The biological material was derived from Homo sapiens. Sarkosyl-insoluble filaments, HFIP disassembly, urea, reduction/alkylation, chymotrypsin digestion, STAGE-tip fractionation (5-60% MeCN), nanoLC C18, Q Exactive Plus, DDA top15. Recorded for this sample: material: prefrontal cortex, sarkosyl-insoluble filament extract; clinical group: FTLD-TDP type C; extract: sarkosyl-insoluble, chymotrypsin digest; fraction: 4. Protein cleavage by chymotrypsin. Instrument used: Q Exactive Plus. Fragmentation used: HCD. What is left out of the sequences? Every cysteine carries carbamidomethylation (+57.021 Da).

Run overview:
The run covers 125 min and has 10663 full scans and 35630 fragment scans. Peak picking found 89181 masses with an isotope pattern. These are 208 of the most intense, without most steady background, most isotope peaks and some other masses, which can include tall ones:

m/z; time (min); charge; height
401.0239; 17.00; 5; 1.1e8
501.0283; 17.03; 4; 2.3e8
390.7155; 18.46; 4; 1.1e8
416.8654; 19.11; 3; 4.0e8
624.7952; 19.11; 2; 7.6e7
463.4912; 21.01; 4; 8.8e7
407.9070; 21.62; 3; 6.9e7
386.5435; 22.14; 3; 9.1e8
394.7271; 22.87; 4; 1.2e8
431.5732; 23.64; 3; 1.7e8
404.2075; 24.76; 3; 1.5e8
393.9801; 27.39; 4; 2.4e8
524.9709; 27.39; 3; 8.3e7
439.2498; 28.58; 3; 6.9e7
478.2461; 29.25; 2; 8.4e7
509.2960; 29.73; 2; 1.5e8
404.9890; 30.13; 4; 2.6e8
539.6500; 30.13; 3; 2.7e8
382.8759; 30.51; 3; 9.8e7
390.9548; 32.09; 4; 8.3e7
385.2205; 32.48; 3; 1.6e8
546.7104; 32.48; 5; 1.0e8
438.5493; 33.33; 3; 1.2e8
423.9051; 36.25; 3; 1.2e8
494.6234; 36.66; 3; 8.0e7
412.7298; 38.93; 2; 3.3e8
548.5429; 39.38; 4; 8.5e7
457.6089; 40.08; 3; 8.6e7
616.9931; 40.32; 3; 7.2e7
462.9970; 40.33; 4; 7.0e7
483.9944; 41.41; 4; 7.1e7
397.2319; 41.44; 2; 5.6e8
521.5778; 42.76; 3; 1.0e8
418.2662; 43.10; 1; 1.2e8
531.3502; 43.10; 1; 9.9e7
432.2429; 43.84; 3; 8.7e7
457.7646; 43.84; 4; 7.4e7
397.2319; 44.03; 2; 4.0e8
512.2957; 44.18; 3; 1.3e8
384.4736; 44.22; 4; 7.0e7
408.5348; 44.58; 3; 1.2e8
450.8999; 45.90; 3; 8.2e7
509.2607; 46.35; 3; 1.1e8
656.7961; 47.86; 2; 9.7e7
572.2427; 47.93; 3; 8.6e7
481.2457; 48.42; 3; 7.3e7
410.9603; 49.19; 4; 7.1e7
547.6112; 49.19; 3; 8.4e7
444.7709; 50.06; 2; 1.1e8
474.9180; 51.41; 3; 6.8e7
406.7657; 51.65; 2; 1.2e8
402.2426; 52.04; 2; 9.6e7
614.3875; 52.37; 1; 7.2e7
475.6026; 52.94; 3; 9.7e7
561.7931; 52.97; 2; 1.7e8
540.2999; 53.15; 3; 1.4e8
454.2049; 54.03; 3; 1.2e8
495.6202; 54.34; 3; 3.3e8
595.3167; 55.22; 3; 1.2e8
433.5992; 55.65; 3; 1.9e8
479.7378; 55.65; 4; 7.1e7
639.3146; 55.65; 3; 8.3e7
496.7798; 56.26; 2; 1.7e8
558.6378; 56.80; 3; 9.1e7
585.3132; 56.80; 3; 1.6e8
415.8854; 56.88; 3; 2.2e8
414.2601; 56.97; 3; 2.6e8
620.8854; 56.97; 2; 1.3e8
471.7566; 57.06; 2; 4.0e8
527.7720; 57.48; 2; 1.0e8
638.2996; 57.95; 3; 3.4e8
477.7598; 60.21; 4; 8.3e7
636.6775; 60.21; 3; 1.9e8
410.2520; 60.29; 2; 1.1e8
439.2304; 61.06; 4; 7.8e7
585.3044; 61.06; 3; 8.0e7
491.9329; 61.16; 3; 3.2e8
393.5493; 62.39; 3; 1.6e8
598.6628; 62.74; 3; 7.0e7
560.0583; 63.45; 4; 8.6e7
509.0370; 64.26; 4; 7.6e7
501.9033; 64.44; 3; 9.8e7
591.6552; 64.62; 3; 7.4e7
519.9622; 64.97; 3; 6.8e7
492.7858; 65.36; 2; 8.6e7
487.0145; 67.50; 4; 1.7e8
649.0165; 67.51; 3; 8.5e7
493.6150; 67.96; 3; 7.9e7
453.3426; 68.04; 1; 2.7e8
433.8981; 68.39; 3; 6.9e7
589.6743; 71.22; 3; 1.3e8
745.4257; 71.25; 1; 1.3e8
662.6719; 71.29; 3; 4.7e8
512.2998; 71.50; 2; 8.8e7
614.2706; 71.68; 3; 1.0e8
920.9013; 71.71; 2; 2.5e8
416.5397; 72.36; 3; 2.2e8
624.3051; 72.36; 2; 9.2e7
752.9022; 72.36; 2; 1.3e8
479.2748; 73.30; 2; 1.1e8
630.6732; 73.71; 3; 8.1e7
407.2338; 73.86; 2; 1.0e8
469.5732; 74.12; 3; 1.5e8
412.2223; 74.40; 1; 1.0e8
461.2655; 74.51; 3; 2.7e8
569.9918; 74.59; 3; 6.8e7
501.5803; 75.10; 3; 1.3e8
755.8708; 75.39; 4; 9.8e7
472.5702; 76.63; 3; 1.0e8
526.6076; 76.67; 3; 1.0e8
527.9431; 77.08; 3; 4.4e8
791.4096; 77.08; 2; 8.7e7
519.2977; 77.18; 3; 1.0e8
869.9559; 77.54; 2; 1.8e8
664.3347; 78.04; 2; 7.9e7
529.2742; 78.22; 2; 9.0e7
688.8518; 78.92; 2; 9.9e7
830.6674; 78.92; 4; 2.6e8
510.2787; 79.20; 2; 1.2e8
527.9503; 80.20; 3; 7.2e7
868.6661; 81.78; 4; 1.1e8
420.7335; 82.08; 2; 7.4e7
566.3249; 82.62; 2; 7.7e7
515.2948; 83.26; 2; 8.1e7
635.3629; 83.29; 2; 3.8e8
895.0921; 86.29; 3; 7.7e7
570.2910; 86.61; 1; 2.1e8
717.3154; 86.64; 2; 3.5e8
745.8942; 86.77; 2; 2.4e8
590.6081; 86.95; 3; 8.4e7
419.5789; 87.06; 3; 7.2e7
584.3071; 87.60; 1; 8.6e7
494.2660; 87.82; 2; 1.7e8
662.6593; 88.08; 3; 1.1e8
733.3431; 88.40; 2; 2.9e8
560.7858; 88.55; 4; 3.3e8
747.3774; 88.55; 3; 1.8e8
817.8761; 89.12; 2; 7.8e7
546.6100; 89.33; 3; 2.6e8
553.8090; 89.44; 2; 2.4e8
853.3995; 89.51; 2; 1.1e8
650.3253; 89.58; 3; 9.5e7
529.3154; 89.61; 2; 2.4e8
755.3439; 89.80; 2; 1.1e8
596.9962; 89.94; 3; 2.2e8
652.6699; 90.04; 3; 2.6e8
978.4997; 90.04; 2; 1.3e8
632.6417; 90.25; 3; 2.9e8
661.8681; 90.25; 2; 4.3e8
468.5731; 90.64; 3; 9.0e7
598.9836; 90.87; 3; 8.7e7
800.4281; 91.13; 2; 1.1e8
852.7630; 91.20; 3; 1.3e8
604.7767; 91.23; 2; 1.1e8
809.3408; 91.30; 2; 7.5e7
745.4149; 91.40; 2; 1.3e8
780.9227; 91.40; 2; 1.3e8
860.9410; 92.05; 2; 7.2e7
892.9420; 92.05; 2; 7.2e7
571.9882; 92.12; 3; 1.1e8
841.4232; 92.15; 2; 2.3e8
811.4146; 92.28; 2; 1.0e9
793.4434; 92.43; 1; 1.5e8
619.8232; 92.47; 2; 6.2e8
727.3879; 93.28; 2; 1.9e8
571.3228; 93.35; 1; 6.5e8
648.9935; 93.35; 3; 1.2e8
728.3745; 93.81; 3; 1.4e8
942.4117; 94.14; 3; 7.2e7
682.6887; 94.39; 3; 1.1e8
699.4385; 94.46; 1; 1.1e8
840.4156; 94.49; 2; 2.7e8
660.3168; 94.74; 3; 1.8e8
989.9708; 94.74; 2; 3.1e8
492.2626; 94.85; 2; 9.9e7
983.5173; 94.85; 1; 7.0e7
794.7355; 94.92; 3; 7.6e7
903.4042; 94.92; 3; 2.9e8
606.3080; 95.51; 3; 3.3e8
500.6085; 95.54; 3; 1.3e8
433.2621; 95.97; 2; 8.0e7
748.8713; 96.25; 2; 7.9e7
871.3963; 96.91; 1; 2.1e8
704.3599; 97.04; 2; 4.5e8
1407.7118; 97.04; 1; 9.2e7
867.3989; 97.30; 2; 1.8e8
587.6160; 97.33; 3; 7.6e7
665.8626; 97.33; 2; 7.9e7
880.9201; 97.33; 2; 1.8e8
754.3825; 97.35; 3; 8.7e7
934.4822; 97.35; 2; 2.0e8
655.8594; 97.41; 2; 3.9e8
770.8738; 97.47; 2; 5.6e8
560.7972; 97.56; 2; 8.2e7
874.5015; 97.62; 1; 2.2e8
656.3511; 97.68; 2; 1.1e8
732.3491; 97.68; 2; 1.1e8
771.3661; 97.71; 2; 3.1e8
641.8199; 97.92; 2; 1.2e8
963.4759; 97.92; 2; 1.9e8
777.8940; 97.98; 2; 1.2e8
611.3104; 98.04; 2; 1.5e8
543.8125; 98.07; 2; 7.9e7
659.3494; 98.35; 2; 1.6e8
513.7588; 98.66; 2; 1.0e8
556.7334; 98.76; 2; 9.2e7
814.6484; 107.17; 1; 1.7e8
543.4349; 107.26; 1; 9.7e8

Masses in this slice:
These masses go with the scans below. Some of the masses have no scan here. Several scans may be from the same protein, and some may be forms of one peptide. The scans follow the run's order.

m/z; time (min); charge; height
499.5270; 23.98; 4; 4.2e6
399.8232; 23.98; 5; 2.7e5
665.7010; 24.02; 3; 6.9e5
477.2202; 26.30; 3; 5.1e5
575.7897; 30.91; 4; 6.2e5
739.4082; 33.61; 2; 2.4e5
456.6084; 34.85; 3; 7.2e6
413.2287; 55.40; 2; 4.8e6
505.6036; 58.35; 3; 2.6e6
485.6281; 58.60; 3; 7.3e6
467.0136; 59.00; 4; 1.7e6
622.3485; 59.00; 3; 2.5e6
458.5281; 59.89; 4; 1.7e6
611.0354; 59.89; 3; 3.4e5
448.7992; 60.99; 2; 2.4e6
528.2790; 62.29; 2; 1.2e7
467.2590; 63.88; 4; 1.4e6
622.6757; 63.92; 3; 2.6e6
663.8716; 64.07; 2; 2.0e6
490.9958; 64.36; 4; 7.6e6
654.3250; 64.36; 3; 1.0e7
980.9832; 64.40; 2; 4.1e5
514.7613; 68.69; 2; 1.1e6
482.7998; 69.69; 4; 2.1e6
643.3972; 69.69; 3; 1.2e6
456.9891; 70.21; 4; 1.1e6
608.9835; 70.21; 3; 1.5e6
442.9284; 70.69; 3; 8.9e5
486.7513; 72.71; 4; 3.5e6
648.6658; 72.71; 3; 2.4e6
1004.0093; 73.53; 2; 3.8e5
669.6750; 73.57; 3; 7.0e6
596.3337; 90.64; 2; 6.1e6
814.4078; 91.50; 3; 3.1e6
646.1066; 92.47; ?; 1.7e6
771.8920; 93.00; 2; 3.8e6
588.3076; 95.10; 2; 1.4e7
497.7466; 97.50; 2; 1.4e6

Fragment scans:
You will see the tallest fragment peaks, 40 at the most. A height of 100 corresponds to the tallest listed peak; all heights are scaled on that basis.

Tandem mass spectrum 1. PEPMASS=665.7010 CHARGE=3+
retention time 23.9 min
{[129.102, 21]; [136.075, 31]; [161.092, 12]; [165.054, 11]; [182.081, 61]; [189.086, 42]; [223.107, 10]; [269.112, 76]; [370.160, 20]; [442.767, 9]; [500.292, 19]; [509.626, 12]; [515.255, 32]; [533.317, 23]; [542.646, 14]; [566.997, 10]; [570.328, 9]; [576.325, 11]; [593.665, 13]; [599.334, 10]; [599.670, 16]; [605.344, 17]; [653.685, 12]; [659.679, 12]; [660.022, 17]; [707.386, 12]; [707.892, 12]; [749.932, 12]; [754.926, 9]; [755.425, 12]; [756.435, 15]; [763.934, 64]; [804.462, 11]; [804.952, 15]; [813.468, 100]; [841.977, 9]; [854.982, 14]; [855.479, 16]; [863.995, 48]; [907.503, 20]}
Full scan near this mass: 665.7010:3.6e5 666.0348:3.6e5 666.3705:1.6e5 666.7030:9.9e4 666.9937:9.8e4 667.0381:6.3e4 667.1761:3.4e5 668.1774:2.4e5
Peaks accounted for: [(182.08, "y1 +Y"), (269.11, "y2 +S"), (370.16, "y3 +T"), (515.26, "b4"), (756.44, "b6 +IK"), (442.77, "b7^2+ +K"), (707.39, "b12^2+"), (763.93, "b13^2+ +I"), (813.47, "b14^2+ +V"), (864.00, "b15^2+ +T"), (907.50, "b16^2+ +S"), (754.93, "b13-H2O^2+"), (755.43, "b13-NH3^2+"), (804.46, "b14-H2O^2+"), (804.95, "b14-NH3^2+"), (854.98, "b15-H2O^2+"), (855.48, "b15-NH3^2+"), (660.02, "precursor-NH3^3+"), (161.09, "int(TS-CO)"), (189.09, "int(TS)"), (136.08, "immonium Y"), (707.89, "b12^2+ 13C")]
Sequence: DRKDIKKGEKNTIVTSY [99%]
Source protein: Aconitate hydratase, mitochondrial (ACO2, Q99798)

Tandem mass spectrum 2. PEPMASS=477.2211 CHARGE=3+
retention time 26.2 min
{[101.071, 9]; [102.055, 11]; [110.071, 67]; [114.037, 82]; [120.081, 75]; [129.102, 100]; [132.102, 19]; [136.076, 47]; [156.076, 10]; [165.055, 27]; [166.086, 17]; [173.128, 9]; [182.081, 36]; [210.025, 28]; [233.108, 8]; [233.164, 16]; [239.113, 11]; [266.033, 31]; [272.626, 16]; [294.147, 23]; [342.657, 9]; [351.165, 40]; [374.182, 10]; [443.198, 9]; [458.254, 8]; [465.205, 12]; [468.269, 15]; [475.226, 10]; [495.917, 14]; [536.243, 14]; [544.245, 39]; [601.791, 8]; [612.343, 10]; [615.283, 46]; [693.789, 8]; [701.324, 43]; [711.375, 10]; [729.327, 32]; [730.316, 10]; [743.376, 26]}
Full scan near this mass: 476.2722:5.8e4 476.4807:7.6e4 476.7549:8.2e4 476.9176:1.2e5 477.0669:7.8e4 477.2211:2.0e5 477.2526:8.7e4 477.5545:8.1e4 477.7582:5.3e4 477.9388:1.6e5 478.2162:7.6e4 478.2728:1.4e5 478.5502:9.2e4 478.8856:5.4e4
Peaks accounted for: [(166.09, "y1 +F"), (374.18, "y3 +HA"), (475.23, "y4 +T"), (701.32, "y6 +PE"), (351.17, "y6^2+"), (544.25, "b5"), (272.63, "b5^2+"), (615.28, "b6 +A"), (729.33, "b7 +N"), (443.20, "int(GRND)"), (465.21, "int(PETH)"), (536.24, "int(PETHA)"), (102.06, "immonium E"), (110.07, "immonium H"), (120.08, "immonium F")]
Sequence: TGRNDANPETHAF [99%]
Source protein: Aconitate hydratase, mitochondrial (ACO2, Q99798)

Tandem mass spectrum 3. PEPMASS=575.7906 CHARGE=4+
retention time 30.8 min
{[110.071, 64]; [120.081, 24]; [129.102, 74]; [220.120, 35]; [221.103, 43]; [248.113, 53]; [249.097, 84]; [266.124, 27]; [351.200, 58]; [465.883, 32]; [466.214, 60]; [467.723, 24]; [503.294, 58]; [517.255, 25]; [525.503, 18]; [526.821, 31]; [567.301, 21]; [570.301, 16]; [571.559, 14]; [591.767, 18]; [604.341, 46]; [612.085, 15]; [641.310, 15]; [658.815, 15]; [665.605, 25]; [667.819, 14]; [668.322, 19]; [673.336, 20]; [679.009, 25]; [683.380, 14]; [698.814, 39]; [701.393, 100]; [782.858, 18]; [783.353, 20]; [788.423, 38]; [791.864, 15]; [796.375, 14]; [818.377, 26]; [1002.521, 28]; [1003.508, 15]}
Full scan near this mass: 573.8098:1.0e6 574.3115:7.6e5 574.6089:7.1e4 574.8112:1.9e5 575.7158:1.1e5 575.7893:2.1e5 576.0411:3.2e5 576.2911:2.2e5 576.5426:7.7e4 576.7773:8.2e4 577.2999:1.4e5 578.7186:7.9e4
Peaks accounted for: [(503.29, "y4"), (604.34, "y5 +T"), (701.39, "y6 +P"), (351.20, "y6^2+"), (788.42, "y7 +S"), (1002.52, "y9 +DV"), (679.01, "y19^3+"), (266.12, "b2 +QH"), (467.72, "b9^2+"), (683.38, "y6-H2O"), (248.11, "b2-H2O"), (249.10, "b2-NH3"), (591.77, "b11-NH3^2+"), (641.31, "b12-NH3^2+"), (698.81, "b13-NH3^2+"), (791.86, "b15-NH3^2+"), (570.30, "int(PTSQR)"), (110.07, "immonium H")]
Sequence: QHPPKDSSGQHVDVSPTSQRL [90%]
Source protein: Aconitate hydratase, mitochondrial (ACO2, Q99798)

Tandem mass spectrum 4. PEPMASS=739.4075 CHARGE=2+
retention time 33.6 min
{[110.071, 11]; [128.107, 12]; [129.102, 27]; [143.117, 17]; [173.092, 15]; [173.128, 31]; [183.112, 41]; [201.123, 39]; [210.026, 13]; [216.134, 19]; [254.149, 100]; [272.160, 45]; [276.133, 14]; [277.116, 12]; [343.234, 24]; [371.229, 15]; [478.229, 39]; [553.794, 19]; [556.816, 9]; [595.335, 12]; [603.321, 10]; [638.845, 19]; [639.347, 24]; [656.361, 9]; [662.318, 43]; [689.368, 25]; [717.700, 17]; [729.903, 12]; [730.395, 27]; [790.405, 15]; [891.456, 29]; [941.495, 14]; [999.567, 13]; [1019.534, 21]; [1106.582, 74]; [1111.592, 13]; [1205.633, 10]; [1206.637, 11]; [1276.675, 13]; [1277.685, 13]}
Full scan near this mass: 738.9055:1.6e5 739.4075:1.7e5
Peaks accounted for: none made
Sequence: unknown

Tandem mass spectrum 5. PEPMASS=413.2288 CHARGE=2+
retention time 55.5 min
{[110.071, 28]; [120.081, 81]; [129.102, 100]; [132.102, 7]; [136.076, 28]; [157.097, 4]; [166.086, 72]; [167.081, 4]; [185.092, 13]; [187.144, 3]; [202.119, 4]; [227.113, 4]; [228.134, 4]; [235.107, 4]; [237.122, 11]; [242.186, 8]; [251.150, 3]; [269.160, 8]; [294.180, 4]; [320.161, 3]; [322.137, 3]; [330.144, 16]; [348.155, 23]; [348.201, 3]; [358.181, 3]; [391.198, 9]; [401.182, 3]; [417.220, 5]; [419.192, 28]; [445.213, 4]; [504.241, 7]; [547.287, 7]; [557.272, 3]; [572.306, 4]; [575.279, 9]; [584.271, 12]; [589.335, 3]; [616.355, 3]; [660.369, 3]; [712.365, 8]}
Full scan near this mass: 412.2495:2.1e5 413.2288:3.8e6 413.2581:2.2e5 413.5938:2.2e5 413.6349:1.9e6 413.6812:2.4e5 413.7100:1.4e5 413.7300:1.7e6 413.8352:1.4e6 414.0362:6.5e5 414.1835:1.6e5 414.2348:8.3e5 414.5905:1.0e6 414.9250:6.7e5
Peaks accounted for: [(166.09, "y1 +F"), (237.12, "y2 +A"), (584.27, "y5 +PSY"), (712.37, "y6 +K"), (242.19, "b2 +LK"), (589.34, "b5 +PSY"), (660.37, "b6 +A"), (572.31, "b5-NH3"), (157.10, "int(PS-CO)"), (167.08, "int(PS-H2O)"), (185.09, "int(PS)"), (235.11, "int(YA)"), (322.14, "int(SYA)"), (330.14, "int(PSY-H2O)"), (348.16, "int(PSY)"), (419.19, "int(PSYA)"), (120.08, "immonium F"), (136.08, "immonium Y")]
Sequence: LKPSYAF [60%] / something else [40%]
Source protein: RecQ-like DNA helicase BLM (BLM, P54132) (or a close relative), if the peptide is right

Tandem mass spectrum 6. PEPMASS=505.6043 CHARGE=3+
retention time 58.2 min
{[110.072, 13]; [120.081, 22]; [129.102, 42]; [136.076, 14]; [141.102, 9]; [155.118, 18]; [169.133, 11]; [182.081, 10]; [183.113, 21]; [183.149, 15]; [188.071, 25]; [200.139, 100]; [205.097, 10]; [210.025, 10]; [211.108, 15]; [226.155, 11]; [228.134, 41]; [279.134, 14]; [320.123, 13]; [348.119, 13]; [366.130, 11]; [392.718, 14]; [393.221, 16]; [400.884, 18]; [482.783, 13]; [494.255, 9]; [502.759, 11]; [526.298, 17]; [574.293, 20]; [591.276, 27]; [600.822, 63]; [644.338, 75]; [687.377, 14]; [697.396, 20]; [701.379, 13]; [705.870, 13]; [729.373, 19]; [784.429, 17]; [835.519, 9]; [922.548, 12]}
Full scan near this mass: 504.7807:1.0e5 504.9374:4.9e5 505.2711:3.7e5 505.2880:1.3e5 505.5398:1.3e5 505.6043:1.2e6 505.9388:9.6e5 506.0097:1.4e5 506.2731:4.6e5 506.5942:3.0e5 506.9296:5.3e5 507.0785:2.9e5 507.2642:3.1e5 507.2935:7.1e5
Peaks accounted for: none made
Sequence: none found

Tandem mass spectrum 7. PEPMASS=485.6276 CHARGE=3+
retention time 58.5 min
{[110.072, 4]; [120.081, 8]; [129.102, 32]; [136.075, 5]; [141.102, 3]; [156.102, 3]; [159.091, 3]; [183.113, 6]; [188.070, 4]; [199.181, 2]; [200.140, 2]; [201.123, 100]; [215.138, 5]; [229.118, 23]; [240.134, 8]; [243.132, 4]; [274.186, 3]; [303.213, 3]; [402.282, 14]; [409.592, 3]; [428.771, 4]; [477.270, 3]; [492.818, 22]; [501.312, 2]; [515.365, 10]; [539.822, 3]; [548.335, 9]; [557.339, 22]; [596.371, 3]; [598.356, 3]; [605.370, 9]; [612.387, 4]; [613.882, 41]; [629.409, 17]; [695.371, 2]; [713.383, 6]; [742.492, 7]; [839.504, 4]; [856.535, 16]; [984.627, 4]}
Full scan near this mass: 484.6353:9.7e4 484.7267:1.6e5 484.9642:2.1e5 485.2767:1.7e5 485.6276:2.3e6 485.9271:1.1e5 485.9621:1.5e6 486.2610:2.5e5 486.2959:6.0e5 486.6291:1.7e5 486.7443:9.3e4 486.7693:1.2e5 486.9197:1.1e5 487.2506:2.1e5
Peaks accounted for: [(303.21, "y2 +RK"), (402.28, "y3 +V"), (515.37, "y4 +I"), (629.41, "y5 +N"), (742.49, "y6 +I"), (856.54, "y7 +N"), (428.77, "y7^2+"), (984.63, "y8 +K"), (492.82, "y8^2+"), (557.34, "y9^2+ +E"), (613.88, "y10^2+ +L"), (409.59, "y10^3+"), (229.12, "b2 +DL"), (713.38, "b6"), (129.10, "y1-H2O"), (612.39, "y5-NH3"), (839.50, "y7-NH3"), (548.34, "y9-H2O^2+"), (605.37, "y10-NH3^2+"), (695.37, "b6-H2O"), (201.12, "a2"), (215.14, "int(LE-CO)"), (243.13, "int(LE)")]
Sequence: DLLEKNINIVRK [99%]
Source protein: Aconitate hydratase, mitochondrial (ACO2, Q99798)

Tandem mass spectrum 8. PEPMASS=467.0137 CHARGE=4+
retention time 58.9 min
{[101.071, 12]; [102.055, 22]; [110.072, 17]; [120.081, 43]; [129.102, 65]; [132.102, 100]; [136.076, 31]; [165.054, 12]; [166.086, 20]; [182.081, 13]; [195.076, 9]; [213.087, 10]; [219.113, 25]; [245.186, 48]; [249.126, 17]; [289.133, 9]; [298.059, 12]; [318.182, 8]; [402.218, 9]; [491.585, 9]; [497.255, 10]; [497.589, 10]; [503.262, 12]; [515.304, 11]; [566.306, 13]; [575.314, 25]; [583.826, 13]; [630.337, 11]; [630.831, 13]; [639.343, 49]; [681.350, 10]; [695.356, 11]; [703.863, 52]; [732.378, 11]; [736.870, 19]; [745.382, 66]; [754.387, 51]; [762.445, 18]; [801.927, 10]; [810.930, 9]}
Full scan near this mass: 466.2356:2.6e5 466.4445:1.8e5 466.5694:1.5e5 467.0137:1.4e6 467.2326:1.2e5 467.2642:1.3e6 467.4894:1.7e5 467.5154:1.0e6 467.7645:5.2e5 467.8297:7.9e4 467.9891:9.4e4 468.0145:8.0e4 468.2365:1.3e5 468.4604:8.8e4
Peaks accounted for: [(132.10, "y1 +L"), (245.19, "y2 +L"), (289.13, "b2 +KC"), (402.22, "b3 +I"), (515.30, "b4 +I"), (575.31, "b10^2+"), (639.34, "b11^2+ +Q"), (703.86, "b12^2+ +E"), (754.39, "b13^2+ +T"), (503.26, "b13^3+"), (810.93, "b14^2+ +I"), (762.45, "b6-H2O"), (566.31, "b10-H2O^2+"), (630.34, "b11-H2O^2+"), (630.83, "b11-NH3^2+"), (695.36, "b12-NH3^2+"), (745.38, "b13-H2O^2+"), (801.93, "b14-H2O^2+"), (101.07, "immonium Q"), (102.06, "immonium E"), (110.07, "immonium H")]
Sequence: KCIIKHPNGTQETILL [99%]
Source protein: Aconitate hydratase, mitochondrial (ACO2, Q99798)

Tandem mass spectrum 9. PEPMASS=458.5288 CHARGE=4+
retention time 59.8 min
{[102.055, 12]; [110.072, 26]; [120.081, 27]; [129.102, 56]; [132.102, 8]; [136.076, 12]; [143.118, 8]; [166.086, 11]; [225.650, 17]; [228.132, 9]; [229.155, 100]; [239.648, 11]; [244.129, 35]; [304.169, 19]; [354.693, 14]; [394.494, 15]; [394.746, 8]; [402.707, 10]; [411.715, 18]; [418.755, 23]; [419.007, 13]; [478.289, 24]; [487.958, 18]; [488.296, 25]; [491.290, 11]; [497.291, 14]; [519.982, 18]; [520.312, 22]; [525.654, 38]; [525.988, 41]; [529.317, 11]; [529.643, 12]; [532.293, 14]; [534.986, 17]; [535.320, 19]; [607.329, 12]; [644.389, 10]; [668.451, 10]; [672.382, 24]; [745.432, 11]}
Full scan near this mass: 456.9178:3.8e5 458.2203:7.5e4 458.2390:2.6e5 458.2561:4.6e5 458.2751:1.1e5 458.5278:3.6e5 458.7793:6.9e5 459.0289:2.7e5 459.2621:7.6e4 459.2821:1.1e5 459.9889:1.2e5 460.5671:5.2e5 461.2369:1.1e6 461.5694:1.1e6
Peaks accounted for: [(132.10, "y1 +L"), (229.16, "y2 +P"), (535.32, "y14^3+"), (478.29, "b4"), (239.65, "b4^2+"), (607.33, "b5 +E"), (304.17, "b5^2+"), (354.69, "b6^2+ +T"), (411.72, "b7^2+ +N"), (745.43, "b13^2+"), (497.29, "b13^3+"), (534.99, "b14^3+ +L"), (402.71, "b7-H2O^2+"), (102.06, "immonium E"), (110.07, "immonium H")]
Sequence: ARIHETNLKKQGLLPL [99%]
Source protein: Aconitate hydratase, mitochondrial (ACO2, Q99798)

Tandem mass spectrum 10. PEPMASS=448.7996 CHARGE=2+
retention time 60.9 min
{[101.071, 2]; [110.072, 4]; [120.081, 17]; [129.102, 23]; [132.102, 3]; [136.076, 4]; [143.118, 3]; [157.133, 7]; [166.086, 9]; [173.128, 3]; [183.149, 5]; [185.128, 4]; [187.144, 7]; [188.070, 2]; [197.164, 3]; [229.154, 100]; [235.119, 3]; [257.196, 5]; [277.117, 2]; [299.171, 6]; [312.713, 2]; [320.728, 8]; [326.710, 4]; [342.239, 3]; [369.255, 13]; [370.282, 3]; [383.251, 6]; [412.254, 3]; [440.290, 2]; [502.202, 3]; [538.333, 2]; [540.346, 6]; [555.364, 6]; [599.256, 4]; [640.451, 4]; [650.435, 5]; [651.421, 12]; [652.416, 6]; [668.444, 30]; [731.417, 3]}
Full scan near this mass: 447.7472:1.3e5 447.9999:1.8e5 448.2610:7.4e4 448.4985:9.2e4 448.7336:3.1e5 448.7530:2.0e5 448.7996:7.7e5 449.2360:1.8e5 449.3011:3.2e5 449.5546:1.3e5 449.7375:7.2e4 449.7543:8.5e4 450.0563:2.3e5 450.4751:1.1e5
Peaks accounted for: [(132.10, "y1 +L"), (229.15, "y2 +P"), (342.24, "y3 +L"), (257.20, "b2 +KK"), (555.36, "b5 +QGL"), (668.44, "b6 +L"), (383.25, "b7^2+ +P"), (538.33, "b5-NH3"), (650.44, "b6-H2O"), (651.42, "b6-NH3"), (640.45, "a6"), (440.29, "precursor-NH3^2+"), (299.17, "int(QGL)"), (412.25, "int(QGLL)"), (101.07, "immonium Q")]
Sequence: KKQGLLPL [99%]
Source protein: Aconitate hydratase, mitochondrial (ACO2, Q99798)

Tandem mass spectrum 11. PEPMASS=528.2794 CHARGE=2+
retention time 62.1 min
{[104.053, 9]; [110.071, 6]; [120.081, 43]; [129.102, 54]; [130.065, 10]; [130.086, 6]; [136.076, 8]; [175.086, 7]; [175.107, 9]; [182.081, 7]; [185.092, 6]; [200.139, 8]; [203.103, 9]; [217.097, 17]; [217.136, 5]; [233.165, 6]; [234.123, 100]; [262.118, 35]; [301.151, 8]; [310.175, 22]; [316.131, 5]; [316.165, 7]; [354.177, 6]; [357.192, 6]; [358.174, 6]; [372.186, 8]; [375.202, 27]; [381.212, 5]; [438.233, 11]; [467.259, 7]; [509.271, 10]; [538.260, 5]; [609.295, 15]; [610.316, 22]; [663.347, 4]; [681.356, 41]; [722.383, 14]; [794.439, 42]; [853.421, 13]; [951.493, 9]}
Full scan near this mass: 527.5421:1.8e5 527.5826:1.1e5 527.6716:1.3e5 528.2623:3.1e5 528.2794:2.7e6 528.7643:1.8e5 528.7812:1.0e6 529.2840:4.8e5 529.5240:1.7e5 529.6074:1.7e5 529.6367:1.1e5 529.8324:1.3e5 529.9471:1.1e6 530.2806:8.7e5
Peaks accounted for: [(182.08, "y1 +Y"), (310.18, "y2 +K"), (381.21, "y3 +A"), (438.23, "y4 +G"), (509.27, "y5 +A"), (610.32, "y6 +T"), (681.36, "y7 +A"), (794.44, "y8 +L"), (262.12, "b2 +NF"), (375.20, "b3 +L"), (663.35, "y7-H2O"), (357.19, "b3-H2O"), (358.17, "b3-NH3"), (234.12, "a2"), (200.14, "int(AK)"), (301.15, "int(ATAG)"), (120.08, "immonium F"), (136.08, "immonium Y")]
Sequence: NFLATAGAKY [99%]
Source protein: Aconitate hydratase, mitochondrial (ACO2, Q99798)

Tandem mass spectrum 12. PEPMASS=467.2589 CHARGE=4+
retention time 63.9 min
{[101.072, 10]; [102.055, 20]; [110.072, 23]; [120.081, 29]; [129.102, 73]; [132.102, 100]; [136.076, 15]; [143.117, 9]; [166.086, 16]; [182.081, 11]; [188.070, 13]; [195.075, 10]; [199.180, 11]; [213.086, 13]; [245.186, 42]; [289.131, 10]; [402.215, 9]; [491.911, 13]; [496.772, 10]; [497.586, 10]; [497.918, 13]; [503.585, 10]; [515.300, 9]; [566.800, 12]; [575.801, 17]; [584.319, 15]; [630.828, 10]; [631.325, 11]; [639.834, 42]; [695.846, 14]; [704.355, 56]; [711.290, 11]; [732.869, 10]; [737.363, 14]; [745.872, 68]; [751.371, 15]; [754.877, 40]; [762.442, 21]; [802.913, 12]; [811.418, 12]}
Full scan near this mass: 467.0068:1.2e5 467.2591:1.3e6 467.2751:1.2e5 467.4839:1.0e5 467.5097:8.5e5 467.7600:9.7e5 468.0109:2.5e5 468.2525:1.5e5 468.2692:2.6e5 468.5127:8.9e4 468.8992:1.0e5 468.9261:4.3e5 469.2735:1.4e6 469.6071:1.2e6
Relative to scan 8, this peptide measures about 0.98 Da heavier. Shared peaks include scan 8's b2, b3, b4, y1 and y2. Moved by the same mass, divided by the ion's charge: scan 8's b10^2+ to 575.80, b11^2+ to 639.83, b12^2+ to 704.36, b13^2+ to 754.88, b13^3+ to 503.59.
Peaks accounted for: [(132.10, "y1 +L"), (245.19, "y2 +L"), (289.13, "b2 +KC"), (402.22, "b3 +I"), (515.30, "b4 +I"), (496.77, "b8^2+"), (575.80, "b10^2+ +GT"), (639.83, "b11^2+ +Q"), (704.36, "b12^2+ +E"), (754.88, "b13^2+ +T"), (503.59, "b13^3+"), (811.42, "b14^2+ +I"), (762.44, "b6-H2O"), (566.80, "b10-H2O^2+"), (630.83, "b11-H2O^2+"), (631.33, "b11-NH3^2+"), (695.85, "b12-NH3^2+"), (745.87, "b13-H2O^2+"), (802.91, "b14-NH3^2+"), (213.09, "int(PN[+0.9840])"), (101.07, "immonium Q"), (102.06, "immonium E"), (110.07, "immonium H")]
Sequence: KCIIKHPN[+0.9840]GTQETILL [95%]
Source protein: Aconitate hydratase, mitochondrial (ACO2, Q99798)

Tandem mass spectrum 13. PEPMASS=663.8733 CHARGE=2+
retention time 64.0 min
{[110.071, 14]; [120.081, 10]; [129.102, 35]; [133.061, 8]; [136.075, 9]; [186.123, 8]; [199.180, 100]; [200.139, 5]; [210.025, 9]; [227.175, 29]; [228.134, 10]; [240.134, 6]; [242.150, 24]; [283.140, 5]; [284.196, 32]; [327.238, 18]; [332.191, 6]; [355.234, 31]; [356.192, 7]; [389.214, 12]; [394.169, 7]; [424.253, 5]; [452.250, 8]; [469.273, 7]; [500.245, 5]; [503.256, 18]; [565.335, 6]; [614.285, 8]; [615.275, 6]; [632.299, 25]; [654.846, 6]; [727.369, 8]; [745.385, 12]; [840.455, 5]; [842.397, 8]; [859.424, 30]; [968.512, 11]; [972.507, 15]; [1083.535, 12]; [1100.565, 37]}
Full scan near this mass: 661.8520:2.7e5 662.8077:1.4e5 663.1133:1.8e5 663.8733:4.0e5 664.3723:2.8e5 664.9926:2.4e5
Peaks accounted for: [(133.06, "y1 +N"), (332.19, "y3 +KA"), (389.21, "y4 +G"), (503.26, "y5 +N"), (632.30, "y6 +E"), (745.39, "y7 +I"), (859.42, "y8 +N"), (972.51, "y9 +I"), (1100.57, "y11 +GA"), (227.18, "b2 +LI"), (284.20, "b3 +G"), (355.23, "b4 +A"), (614.29, "y6-H2O"), (615.28, "y6-NH3"), (727.37, "y7-H2O"), (842.40, "y8-NH3"), (1083.54, "y11-NH3"), (565.34, "b6-NH3"), (199.18, "a2"), (327.24, "a4"), (186.12, "int(GK)"), (200.14, "int(KA)"), (228.13, "int(IN)"), (242.15, "int(IGA)"), (356.19, "int(GAIN)")]
Sequence: LIGAINIENGKAN [99%]
Source protein: Aconitate hydratase, mitochondrial (ACO2, Q99798)

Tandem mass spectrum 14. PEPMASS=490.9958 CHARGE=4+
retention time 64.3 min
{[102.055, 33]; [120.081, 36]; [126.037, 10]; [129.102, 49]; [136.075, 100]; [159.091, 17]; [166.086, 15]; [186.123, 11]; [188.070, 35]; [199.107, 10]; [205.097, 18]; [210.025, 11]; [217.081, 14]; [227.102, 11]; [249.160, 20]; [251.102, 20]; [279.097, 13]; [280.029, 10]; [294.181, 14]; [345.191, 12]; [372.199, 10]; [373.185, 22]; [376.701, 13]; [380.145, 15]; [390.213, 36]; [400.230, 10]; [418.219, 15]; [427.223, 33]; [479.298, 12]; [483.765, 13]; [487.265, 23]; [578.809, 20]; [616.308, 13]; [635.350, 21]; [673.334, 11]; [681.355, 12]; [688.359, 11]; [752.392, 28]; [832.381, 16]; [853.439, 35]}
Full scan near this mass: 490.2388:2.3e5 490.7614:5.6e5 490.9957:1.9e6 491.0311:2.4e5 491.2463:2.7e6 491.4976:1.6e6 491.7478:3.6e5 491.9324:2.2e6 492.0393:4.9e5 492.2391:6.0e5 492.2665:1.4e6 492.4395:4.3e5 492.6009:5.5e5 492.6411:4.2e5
Peaks accounted for: [(166.09, "y1 +F"), (294.18, "y2 +K"), (479.30, "y4 +GK"), (752.39, "y7 +GTD"), (376.70, "y7^2+"), (853.44, "y8 +T"), (427.22, "y8^2+"), (483.77, "y9^2+ +L"), (673.33, "y12^2+ +TDY"), (390.21, "b3 +KFN"), (487.27, "b4 +P"), (616.31, "b5 +E"), (832.38, "b7 +TD"), (418.22, "y8-H2O^2+"), (372.20, "b3-H2O"), (373.19, "b3-NH3"), (186.12, "int(GK)"), (199.11, "int(PE-CO)"), (217.08, "int(TD)"), (227.10, "int(PE)"), (251.10, "int(DY-CO)"), (279.10, "int(DY)"), (380.15, "int(TDY)"), (102.06, "immonium E"), (120.08, "immonium F"), (136.08, "immonium Y")]
Sequence: KFNPETDYLTGTDGKKF [99%]
Source protein: Aconitate hydratase, mitochondrial (ACO2, Q99798)

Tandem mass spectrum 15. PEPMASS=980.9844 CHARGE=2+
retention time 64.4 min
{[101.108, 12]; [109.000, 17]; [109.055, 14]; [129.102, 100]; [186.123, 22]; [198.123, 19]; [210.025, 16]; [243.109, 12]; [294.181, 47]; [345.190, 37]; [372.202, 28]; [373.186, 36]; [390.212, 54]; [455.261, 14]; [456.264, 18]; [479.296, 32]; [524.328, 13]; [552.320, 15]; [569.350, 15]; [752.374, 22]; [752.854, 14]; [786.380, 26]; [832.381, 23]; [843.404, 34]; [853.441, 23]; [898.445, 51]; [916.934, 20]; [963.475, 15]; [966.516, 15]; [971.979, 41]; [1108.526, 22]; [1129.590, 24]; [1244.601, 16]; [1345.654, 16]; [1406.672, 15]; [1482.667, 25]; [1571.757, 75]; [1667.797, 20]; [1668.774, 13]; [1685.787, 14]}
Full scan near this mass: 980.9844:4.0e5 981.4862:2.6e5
The same neutral mass as scan 14, at another charge and at about the same time. The peaks in common include that scan's b3, b7, y2, y4 and y8.
Peaks accounted for: [(294.18, "y2 +KF"), (479.30, "y4 +GK"), (853.44, "y8"), (966.52, "y9 +L"), (1129.59, "y10 +Y"), (1244.60, "y11 +D"), (1345.65, "y12 +T"), (1571.76, "y14 +PE"), (786.38, "y14^2+"), (1685.79, "y15 +N"), (843.40, "y15^2+"), (916.93, "y16^2+ +F"), (390.21, "b3 +KFN"), (832.38, "b7"), (1108.53, "b9 +YL"), (1482.67, "b13"), (1667.80, "b15 +GK"), (898.45, "b16^2+ +K"), (1668.77, "y15-NH3"), (372.20, "b3-H2O"), (373.19, "b3-NH3"), (101.11, "a1"), (971.98, "precursor-H2O^2+"), (186.12, "int(GK)")]
Sequence: KFNPETDYLTGTDGKKF [99%]
Source protein: Aconitate hydratase, mitochondrial (ACO2, Q99798)

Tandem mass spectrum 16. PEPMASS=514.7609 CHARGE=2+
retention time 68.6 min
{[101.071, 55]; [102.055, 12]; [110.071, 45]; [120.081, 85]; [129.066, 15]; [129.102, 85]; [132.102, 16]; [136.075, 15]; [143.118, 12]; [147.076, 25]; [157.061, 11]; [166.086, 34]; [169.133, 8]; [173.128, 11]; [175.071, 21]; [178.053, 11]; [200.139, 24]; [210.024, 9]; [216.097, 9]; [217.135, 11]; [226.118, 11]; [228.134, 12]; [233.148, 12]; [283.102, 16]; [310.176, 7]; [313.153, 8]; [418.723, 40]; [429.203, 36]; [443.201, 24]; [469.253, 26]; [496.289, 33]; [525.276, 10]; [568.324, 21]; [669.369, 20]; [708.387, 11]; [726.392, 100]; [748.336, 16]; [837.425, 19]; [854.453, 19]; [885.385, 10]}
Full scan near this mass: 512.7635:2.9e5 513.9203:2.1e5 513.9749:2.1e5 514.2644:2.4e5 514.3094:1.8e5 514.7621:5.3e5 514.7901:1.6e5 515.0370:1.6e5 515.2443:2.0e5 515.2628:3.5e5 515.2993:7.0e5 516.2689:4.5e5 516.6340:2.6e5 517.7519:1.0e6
Peaks accounted for: [(166.09, "y1 +F"), (313.15, "y2 +F"), (469.25, "y3 +R"), (568.32, "y4 +V"), (669.37, "y5 +T"), (726.39, "y6 +G"), (854.45, "y7 +Q"), (175.07, "b2 +SS"), (708.39, "y6-H2O"), (837.43, "y7-NH3"), (418.72, "y7-H2O^2+"), (157.06, "b2-H2O"), (147.08, "a2"), (216.10, "int(SQ)"), (101.07, "immonium Q"), (120.08, "immonium F")]
Sequence: SSQGTVRFF [99%]
Source protein: E3 ubiquitin-protein ligase makorin-2 (MKRN2, Q9H000)

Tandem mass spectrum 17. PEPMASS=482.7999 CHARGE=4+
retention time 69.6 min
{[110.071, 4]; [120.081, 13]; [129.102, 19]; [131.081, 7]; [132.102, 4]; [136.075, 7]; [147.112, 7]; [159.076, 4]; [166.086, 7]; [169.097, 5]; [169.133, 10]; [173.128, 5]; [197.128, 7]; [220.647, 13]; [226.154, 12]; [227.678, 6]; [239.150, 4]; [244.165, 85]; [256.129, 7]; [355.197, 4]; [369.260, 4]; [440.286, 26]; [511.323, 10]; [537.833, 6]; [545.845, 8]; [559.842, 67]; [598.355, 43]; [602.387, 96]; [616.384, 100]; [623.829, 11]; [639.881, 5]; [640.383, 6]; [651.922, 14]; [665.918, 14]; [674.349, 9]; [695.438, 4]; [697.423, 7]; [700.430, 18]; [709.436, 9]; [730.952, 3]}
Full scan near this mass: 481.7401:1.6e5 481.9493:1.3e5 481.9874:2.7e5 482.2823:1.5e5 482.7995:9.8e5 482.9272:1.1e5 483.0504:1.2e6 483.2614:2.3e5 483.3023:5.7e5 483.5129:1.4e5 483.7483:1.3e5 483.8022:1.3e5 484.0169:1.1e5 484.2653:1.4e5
Peaks accounted for: [(147.11, "y1 +K"), (244.17, "y2 +P"), (440.29, "y4 +PV"), (220.65, "y4^2+"), (511.32, "y5 +A"), (598.36, "y6 +S"), (697.42, "y7 +V"), (639.88, "y13^2+"), (369.26, "b3 +VRL"), (559.84, "b11^2+"), (616.38, "b12^2+ +I"), (665.92, "b13^2+ +V"), (709.44, "b14^2+ +S"), (129.10, "y1-H2O"), (226.15, "y2-H2O"), (239.15, "b2-NH3"), (120.08, "b2-NH3^2+"), (700.43, "b14-H2O^2+"), (131.08, "int(GT-CO)"), (159.08, "int(GT)"), (169.10, "int(PA)"), (169.13, "int(PV-CO)"), (197.13, "int(PV)"), (256.13, "int(SAP)"), (355.20, "int(VSAP)"), (640.38, "y13^2+ 13C")]
Sequence: VRLIPAPRGTGIVSAPVPK [99%]
Source protein: Small ribosomal subunit protein uS5 (RPS2, P15880)

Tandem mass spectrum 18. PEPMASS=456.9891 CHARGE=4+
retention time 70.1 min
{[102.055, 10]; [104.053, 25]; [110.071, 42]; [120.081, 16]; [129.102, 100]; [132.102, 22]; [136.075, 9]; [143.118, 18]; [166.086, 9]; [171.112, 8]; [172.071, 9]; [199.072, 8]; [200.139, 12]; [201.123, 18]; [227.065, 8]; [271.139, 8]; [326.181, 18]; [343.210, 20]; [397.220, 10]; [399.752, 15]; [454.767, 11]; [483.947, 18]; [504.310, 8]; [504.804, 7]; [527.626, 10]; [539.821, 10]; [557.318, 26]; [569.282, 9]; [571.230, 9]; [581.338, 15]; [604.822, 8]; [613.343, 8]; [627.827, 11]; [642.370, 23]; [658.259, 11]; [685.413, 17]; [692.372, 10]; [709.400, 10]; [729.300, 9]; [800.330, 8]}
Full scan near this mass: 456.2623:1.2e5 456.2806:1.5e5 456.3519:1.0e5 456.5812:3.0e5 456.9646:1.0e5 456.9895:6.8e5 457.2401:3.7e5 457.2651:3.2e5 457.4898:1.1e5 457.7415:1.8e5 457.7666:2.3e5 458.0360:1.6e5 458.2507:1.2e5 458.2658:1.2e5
Peaks accounted for: [(132.10, "y1 +L"), (326.18, "y3 +HG"), (397.22, "y4 +A"), (581.34, "y6 +AL"), (709.40, "y7 +Q"), (454.77, "y9^2+ +AK"), (504.31, "y10^2+ +V"), (539.82, "y11^2+ +A"), (483.95, "y15^3+"), (527.63, "y16^3+ +M"), (171.11, "y2-H2O"), (692.37, "y7-NH3"), (227.07, "b2-H2O"), (571.23, "b5-H2O"), (658.26, "b6-H2O"), (729.30, "b7-H2O"), (800.33, "b8-H2O"), (102.06, "a1"), (200.14, "int(AK)"), (104.05, "immonium M"), (110.07, "immonium H")]
Sequence: EDMGRSAAVAKQALAHGL [99%]
Source protein: Aconitate hydratase, mitochondrial (ACO2, Q99798)

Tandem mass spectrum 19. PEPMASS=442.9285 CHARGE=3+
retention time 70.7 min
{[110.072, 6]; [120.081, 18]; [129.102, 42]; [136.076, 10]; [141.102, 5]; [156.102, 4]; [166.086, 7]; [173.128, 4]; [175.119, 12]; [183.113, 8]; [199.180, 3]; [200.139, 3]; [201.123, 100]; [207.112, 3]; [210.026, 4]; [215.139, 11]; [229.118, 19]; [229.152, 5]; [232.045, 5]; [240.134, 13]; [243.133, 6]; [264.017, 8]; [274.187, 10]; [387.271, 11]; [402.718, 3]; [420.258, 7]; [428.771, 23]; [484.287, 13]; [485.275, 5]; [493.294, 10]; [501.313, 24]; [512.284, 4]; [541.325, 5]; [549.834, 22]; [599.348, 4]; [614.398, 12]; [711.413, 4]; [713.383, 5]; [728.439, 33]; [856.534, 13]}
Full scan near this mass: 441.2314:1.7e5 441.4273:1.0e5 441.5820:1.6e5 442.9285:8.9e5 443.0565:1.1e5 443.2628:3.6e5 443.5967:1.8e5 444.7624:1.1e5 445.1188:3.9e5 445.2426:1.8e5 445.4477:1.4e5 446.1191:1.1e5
Relative to scan 7, this peptide measures about 128.10 Da lighter. Shared peaks include scan 7's b2 and b6. Moved by the same mass: that scan's y2 to 175.12 (y1 here), y3 to 274.19 (y2 here), y4 to 387.27 (y3 here), y5 to 501.31 (y4 here), y6 to 614.40 (y5 here).
Peaks accounted for: [(175.12, "y1 +R"), (274.19, "y2 +V"), (387.27, "y3 +I"), (501.31, "y4 +N"), (614.40, "y5 +I"), (728.44, "y6 +N"), (856.53, "y7 +K"), (428.77, "y7^2+"), (493.29, "y8^2+ +E"), (549.83, "y9^2+ +L"), (229.12, "b2 +DL"), (713.38, "b6"), (484.29, "y4-NH3"), (711.41, "y6-NH3"), (420.26, "y7-NH3^2+"), (541.33, "y9-NH3^2+"), (201.12, "a2"), (215.14, "int(LE-CO)"), (243.13, "int(LE)"), (485.28, "int(LEKN)")]
Sequence: DLLEKNINIVR [99%]
Source protein: Aconitate hydratase, mitochondrial (ACO2, Q99798)

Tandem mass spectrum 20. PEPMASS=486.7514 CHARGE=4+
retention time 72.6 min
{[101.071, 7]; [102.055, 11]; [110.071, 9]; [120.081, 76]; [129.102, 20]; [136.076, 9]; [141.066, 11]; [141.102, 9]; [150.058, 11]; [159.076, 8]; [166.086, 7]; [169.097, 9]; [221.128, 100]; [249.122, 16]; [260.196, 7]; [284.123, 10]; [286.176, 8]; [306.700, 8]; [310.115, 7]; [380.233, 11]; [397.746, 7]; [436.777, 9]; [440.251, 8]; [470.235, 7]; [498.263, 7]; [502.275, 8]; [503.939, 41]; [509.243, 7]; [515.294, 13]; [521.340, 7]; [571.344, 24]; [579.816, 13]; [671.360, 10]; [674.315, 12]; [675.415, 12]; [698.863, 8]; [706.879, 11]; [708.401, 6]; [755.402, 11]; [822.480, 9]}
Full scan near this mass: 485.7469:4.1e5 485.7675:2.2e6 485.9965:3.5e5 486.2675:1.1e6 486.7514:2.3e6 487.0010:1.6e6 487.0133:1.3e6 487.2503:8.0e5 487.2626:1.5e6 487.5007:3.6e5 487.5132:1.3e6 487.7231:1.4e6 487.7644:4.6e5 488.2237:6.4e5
Peaks accounted for: [(260.20, "y2 +KL"), (571.34, "y5 +PVD"), (286.18, "y5^2+"), (708.40, "y6 +H"), (671.36, "y11^2+"), (706.88, "y12^2+ +A"), (755.40, "y13^2+ +P"), (503.94, "y13^3+"), (249.12, "b2 +TF"), (221.13, "a2"), (141.10, "int(PA-CO)"), (169.10, "int(PA)"), (284.12, "int(ADP)"), (440.25, "int(PVDK)"), (110.07, "immonium H"), (120.08, "immonium F"), (136.08, "immonium Y")]
Sequence: TFADPADYNKIHPVDKL [90%]
Source protein: Aconitate hydratase, mitochondrial (ACO2, Q99798)

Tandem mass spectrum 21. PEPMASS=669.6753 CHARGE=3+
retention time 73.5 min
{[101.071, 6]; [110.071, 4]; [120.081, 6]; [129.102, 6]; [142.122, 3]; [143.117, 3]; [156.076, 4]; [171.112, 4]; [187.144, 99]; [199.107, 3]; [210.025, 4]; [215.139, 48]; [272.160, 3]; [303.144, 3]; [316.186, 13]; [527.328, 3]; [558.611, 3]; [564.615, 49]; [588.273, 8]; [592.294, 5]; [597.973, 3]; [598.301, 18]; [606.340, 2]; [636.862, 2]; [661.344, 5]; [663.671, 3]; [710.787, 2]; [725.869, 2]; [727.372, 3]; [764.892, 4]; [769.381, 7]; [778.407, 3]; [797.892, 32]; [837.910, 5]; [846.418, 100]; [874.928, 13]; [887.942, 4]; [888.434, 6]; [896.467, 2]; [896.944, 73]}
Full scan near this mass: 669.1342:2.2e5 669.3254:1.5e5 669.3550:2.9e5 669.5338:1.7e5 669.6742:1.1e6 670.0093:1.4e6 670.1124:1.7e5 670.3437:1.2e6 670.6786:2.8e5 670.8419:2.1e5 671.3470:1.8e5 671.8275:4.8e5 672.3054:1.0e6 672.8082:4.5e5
Peaks accounted for: [(661.34, "y11^2+"), (725.87, "y12^2+ +E"), (769.38, "y13^2+ +S"), (797.89, "y14^2+ +G"), (846.42, "y15^2+ +P"), (564.62, "y15^3+"), (896.94, "y16^2+ +T"), (598.30, "y16^3+"), (215.14, "b2 +TI"), (316.19, "b3 +T"), (837.91, "y15-NH3^2+"), (887.94, "y16-H2O^2+"), (888.43, "y16-NH3^2+"), (187.14, "a2"), (663.67, "precursor-H2O^3+"), (171.11, "int(TP-CO)"), (199.11, "int(TP)"), (101.07, "immonium Q")]
Sequence: TITPGSEQIRATIERDGY [90%]
Source protein: Aconitate hydratase, mitochondrial (ACO2, Q99798)

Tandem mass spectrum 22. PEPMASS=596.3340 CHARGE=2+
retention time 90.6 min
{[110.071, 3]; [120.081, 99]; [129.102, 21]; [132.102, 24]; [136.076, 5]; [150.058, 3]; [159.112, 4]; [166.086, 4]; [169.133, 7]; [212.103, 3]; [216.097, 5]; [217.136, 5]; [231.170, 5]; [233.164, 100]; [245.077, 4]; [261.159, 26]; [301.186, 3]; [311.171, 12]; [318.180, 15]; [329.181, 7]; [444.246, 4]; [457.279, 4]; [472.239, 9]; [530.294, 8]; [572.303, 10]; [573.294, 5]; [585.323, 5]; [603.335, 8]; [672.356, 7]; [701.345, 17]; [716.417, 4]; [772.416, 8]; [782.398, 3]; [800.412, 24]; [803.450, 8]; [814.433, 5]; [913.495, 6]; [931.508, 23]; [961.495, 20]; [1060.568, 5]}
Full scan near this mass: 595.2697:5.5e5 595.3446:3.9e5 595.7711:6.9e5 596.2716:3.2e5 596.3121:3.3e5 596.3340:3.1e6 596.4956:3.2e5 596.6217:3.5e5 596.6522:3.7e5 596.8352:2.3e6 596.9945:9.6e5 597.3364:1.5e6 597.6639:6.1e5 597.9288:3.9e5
Peaks accounted for: [(132.10, "y1 +L"), (231.17, "y2 +V"), (603.34, "y5 +KDE"), (716.42, "y6 +L"), (803.45, "y7 +S"), (931.51, "y9 +GA"), (261.16, "b2 +FL"), (318.18, "b3 +G"), (961.50, "b9"), (1060.57, "b10 +V"), (585.32, "y5-H2O"), (913.50, "y9-H2O"), (233.16, "a2"), (216.10, "int(GAS)"), (245.08, "int(DE)"), (329.18, "int(LGAS)"), (444.25, "int(SLKD)"), (472.24, "int(KDEV)"), (120.08, "immonium F")]
Sequence: FLGASLKDEVL [99%]
Source protein: Small ribosomal subunit protein uS5 (RPS2, P15880)

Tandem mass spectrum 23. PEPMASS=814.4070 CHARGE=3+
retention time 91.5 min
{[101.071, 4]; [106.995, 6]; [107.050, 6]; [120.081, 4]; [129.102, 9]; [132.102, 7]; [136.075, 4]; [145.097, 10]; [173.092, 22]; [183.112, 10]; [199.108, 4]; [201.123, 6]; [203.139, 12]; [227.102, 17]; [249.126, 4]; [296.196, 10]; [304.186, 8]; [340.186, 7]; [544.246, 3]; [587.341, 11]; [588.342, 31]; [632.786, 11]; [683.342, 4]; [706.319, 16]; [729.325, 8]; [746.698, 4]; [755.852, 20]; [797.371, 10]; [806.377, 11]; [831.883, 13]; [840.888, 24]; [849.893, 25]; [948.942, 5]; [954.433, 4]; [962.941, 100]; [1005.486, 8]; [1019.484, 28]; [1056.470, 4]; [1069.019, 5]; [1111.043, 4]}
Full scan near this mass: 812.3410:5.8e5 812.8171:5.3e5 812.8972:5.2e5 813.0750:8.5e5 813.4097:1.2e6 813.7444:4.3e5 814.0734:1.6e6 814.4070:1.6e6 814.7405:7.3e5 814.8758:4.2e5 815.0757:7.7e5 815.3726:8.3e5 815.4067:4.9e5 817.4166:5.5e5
Peaks accounted for: [(132.10, "y1 +L"), (203.14, "y2 +A"), (304.19, "y3 +T"), (544.25, "b5"), (729.33, "b7 +AN"), (1056.47, "b10 +PET"), (632.79, "b12^2+ +HA"), (706.32, "b13^2+ +F"), (755.85, "b14^2+ +V"), (806.38, "b15^2+ +T"), (849.89, "b16^2+ +S"), (962.94, "b18^2+ +PE"), (1019.48, "b19^2+ +I"), (1069.02, "b20^2+ +V"), (797.37, "b15-H2O^2+"), (840.89, "b16-H2O^2+"), (954.43, "b18-NH3^2+"), (145.10, "int(TA-CO)"), (173.09, "int(TA)"), (183.11, "int(VT-H2O)"), (199.11, "int(PE-CO)"), (201.12, "int(VT)"), (227.10, "int(PE)"), (340.19, "int(PEI)"), (120.08, "immonium F")]
Sequence: TGRNDANPETHAFVTSPEIVTAL isolated at M+1 [99%]
Source protein: Aconitate hydratase, mitochondrial (ACO2, Q99798)

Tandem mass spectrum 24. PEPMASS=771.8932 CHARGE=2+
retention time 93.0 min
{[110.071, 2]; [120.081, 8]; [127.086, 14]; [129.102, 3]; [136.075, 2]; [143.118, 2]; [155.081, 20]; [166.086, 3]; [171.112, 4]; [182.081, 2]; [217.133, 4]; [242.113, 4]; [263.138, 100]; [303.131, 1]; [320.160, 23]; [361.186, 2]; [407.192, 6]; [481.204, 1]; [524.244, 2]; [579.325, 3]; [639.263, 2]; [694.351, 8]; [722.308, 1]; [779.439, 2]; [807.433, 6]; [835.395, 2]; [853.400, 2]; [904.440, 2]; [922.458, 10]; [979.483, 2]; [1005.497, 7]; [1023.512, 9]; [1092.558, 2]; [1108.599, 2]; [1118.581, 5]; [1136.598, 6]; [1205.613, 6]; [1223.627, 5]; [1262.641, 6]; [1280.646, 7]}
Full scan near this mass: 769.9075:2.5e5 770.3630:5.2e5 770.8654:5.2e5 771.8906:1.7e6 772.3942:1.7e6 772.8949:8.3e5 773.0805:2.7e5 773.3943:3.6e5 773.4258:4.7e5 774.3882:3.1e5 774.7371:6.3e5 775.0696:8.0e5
Peaks accounted for: [(166.09, "y1 +F"), (263.14, "y2 +P"), (320.16, "y3 +G"), (407.19, "y4 +S"), (171.11, "b2 +VA"), (579.33, "b6"), (694.35, "b7 +D"), (807.43, "b8 +L"), (922.46, "b9 +D"), (1023.51, "b10 +T"), (1136.60, "b11 +L"), (1223.63, "b12 +S"), (1280.65, "b13 +G"), (1005.50, "b10-H2O"), (1118.58, "b11-H2O"), (1205.61, "b12-H2O"), (1262.64, "b13-H2O"), (143.12, "a2"), (779.44, "a8"), (1108.60, "a11"), (127.09, "int(GP-CO)"), (155.08, "int(GP)"), (242.11, "int(SGP)"), (481.20, "int(HDLD)"), (110.07, "immonium H"), (120.08, "immonium F")]
Sequence: VAIGTHDLDTLSGPF [99%]
Source protein: Phenylalanine--tRNA ligase beta subunit (FARSB, Q9NSD9)

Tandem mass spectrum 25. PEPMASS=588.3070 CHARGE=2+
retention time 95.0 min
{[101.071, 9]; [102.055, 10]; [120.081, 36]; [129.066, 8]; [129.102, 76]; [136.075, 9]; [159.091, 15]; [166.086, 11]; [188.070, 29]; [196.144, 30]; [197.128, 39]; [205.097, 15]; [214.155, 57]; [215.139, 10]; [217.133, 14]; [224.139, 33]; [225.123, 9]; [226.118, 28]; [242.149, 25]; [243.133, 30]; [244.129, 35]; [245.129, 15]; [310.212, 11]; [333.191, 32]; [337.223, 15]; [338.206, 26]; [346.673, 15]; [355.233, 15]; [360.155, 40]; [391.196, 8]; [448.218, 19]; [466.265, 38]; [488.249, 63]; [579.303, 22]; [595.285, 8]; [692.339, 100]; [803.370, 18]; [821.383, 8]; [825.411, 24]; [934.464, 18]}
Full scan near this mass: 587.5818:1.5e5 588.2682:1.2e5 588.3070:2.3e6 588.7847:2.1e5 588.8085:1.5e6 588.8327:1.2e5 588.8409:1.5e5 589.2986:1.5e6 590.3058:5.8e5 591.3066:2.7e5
Peaks accounted for: [(205.10, "y1 +W"), (333.19, "y2 +K"), (448.22, "y3 +D"), (595.29, "y4 +F"), (692.34, "y5 +P"), (346.67, "y5^2+"), (821.38, "y6 +E"), (934.46, "y7 +L"), (242.15, "b2 +QL"), (355.23, "b3 +L"), (803.37, "y6-H2O"), (224.14, "b2-H2O"), (225.12, "b2-NH3"), (337.22, "b3-H2O"), (338.21, "b3-NH3"), (466.27, "b4-H2O"), (825.41, "b7-H2O"), (101.07, "a1"), (214.16, "a2"), (579.30, "precursor-H2O^2+"), (215.14, "int(LE-CO)"), (217.13, "int(PF-CO)"), (243.13, "int(LE)"), (244.13, "int(DK)"), (245.13, "int(PF)"), (360.16, "int(PFD)"), (391.20, "int(FDK)"), (488.25, "int(PFDK)"), (102.06, "immonium E"), (120.08, "immonium F"), (159.09, "immonium W")]
Sequence: QLLEPFDKW [99%]
Source protein: Aconitate hydratase, mitochondrial (ACO2, Q99798)

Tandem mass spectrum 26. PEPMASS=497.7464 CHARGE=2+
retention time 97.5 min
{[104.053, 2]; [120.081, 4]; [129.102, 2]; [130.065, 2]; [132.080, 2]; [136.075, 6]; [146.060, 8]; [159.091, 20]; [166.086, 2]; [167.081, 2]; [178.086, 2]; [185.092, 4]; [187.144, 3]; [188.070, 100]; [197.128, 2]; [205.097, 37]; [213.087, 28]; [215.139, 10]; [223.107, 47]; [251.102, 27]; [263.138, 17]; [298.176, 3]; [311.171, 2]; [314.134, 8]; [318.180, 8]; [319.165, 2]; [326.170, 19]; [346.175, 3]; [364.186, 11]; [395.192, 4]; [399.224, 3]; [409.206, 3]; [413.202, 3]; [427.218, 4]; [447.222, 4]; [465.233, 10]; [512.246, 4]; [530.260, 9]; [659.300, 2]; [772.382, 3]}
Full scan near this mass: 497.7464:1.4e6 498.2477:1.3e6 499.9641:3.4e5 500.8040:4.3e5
Peaks accounted for: [(205.10, "y1 +W"), (318.18, "y2 +L"), (530.26, "y4 +PD"), (251.10, "b2 +SY"), (364.19, "b3 +L"), (465.23, "b4 +T"), (512.25, "y4-H2O"), (346.18, "b3-H2O"), (447.22, "b4-H2O"), (659.30, "b6-H2O"), (772.38, "b7-H2O"), (223.11, "a2"), (185.09, "int(PD-CO)"), (187.14, "int(LT-CO)"), (197.13, "int(LT-H2O)"), (213.09, "int(PD)"), (215.14, "int(LT)"), (314.13, "int(TPD)"), (326.17, "int(PDL)"), (427.22, "int(LTPD)"), (136.08, "immonium Y"), (159.09, "immonium W")]
Sequence: SYLTPDLW [99%]
Source protein: Small ribosomal subunit protein uS5 (RPS2, P15880)

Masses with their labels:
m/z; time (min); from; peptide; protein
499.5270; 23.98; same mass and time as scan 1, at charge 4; DRKDIKKGEKNTIVTSY; ACO2
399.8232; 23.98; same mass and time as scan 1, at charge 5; DRKDIKKGEKNTIVTSY; ACO2
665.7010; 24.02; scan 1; DRKDIKKGEKNTIVTSY; ACO2
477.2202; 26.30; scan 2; TGRNDANPETHAF; ACO2
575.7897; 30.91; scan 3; QHPPKDSSGQHVDVSPTSQRL; ACO2
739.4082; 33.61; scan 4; no label; -
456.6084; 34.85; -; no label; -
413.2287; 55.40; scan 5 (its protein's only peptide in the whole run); LKPSYAF (uncertain); BLM (or a close relative), if the peptide is right (rests on one peptide)
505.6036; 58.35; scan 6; no label; -
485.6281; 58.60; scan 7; DLLEKNINIVRK; ACO2
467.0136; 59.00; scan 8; KCIIKHPNGTQETILL; ACO2
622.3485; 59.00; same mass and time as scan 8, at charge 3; KCIIKHPNGTQETILL; ACO2
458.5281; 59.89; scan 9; ARIHETNLKKQGLLPL; ACO2
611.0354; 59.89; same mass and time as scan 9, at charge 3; ARIHETNLKKQGLLPL; ACO2
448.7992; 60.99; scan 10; KKQGLLPL; ACO2
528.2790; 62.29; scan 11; NFLATAGAKY; ACO2
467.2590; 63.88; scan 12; KCIIKHPN[+0.9840]GTQETILL; ACO2
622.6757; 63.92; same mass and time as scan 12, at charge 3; KCIIKHPN[+0.9840]GTQETILL; ACO2
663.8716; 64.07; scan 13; LIGAINIENGKAN; ACO2
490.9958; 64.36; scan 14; KFNPETDYLTGTDGKKF; ACO2
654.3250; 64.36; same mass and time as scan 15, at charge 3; KFNPETDYLTGTDGKKF; ACO2
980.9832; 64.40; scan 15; KFNPETDYLTGTDGKKF; ACO2
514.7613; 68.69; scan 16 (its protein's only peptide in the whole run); SSQGTVRFF; MKRN2 (rests on one peptide)
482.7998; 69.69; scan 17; VRLIPAPRGTGIVSAPVPK; RPS2
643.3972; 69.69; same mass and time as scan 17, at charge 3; VRLIPAPRGTGIVSAPVPK; RPS2
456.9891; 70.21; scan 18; EDMGRSAAVAKQALAHGL; ACO2
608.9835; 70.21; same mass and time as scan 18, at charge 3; EDMGRSAAVAKQALAHGL; ACO2
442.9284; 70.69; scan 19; DLLEKNINIVR; ACO2
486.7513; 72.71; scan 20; TFADPADYNKIHPVDKL; ACO2
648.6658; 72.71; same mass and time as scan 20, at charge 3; TFADPADYNKIHPVDKL; ACO2
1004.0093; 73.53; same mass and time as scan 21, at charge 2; TITPGSEQIRATIERDGY; ACO2
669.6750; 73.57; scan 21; TITPGSEQIRATIERDGY; ACO2
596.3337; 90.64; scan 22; FLGASLKDEVL; RPS2
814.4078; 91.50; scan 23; TGRNDANPETHAFVTSPEIVTAL isolated at M+1; ACO2
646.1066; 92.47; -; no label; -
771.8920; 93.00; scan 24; VAIGTHDLDTLSGPF; FARSB
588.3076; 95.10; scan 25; QLLEPFDKW; ACO2
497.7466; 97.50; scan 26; SYLTPDLW; RPS2

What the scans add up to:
- Scans 1, 2, 3, 7, 8, 9, 10, 11, 12, 13, 14, 15, 18, 19, 20, 21, 23 and 25: 16 peptides of Aconitate hydratase, mitochondrial (ACO2, Q99798). These scans cover residues 46-57, 152-161, 391-408, 415-432, 456-472, 477-499, 506-522, 545-574, 618-630, 692-724 and 739-754 of its 780 residues.
- Scans 17, 22 and 26: 3 peptides of Small ribosomal subunit protein uS5 (RPS2, P15880). These scans cover residues 97-107, 193-211 and 249-256 of its 293 residues.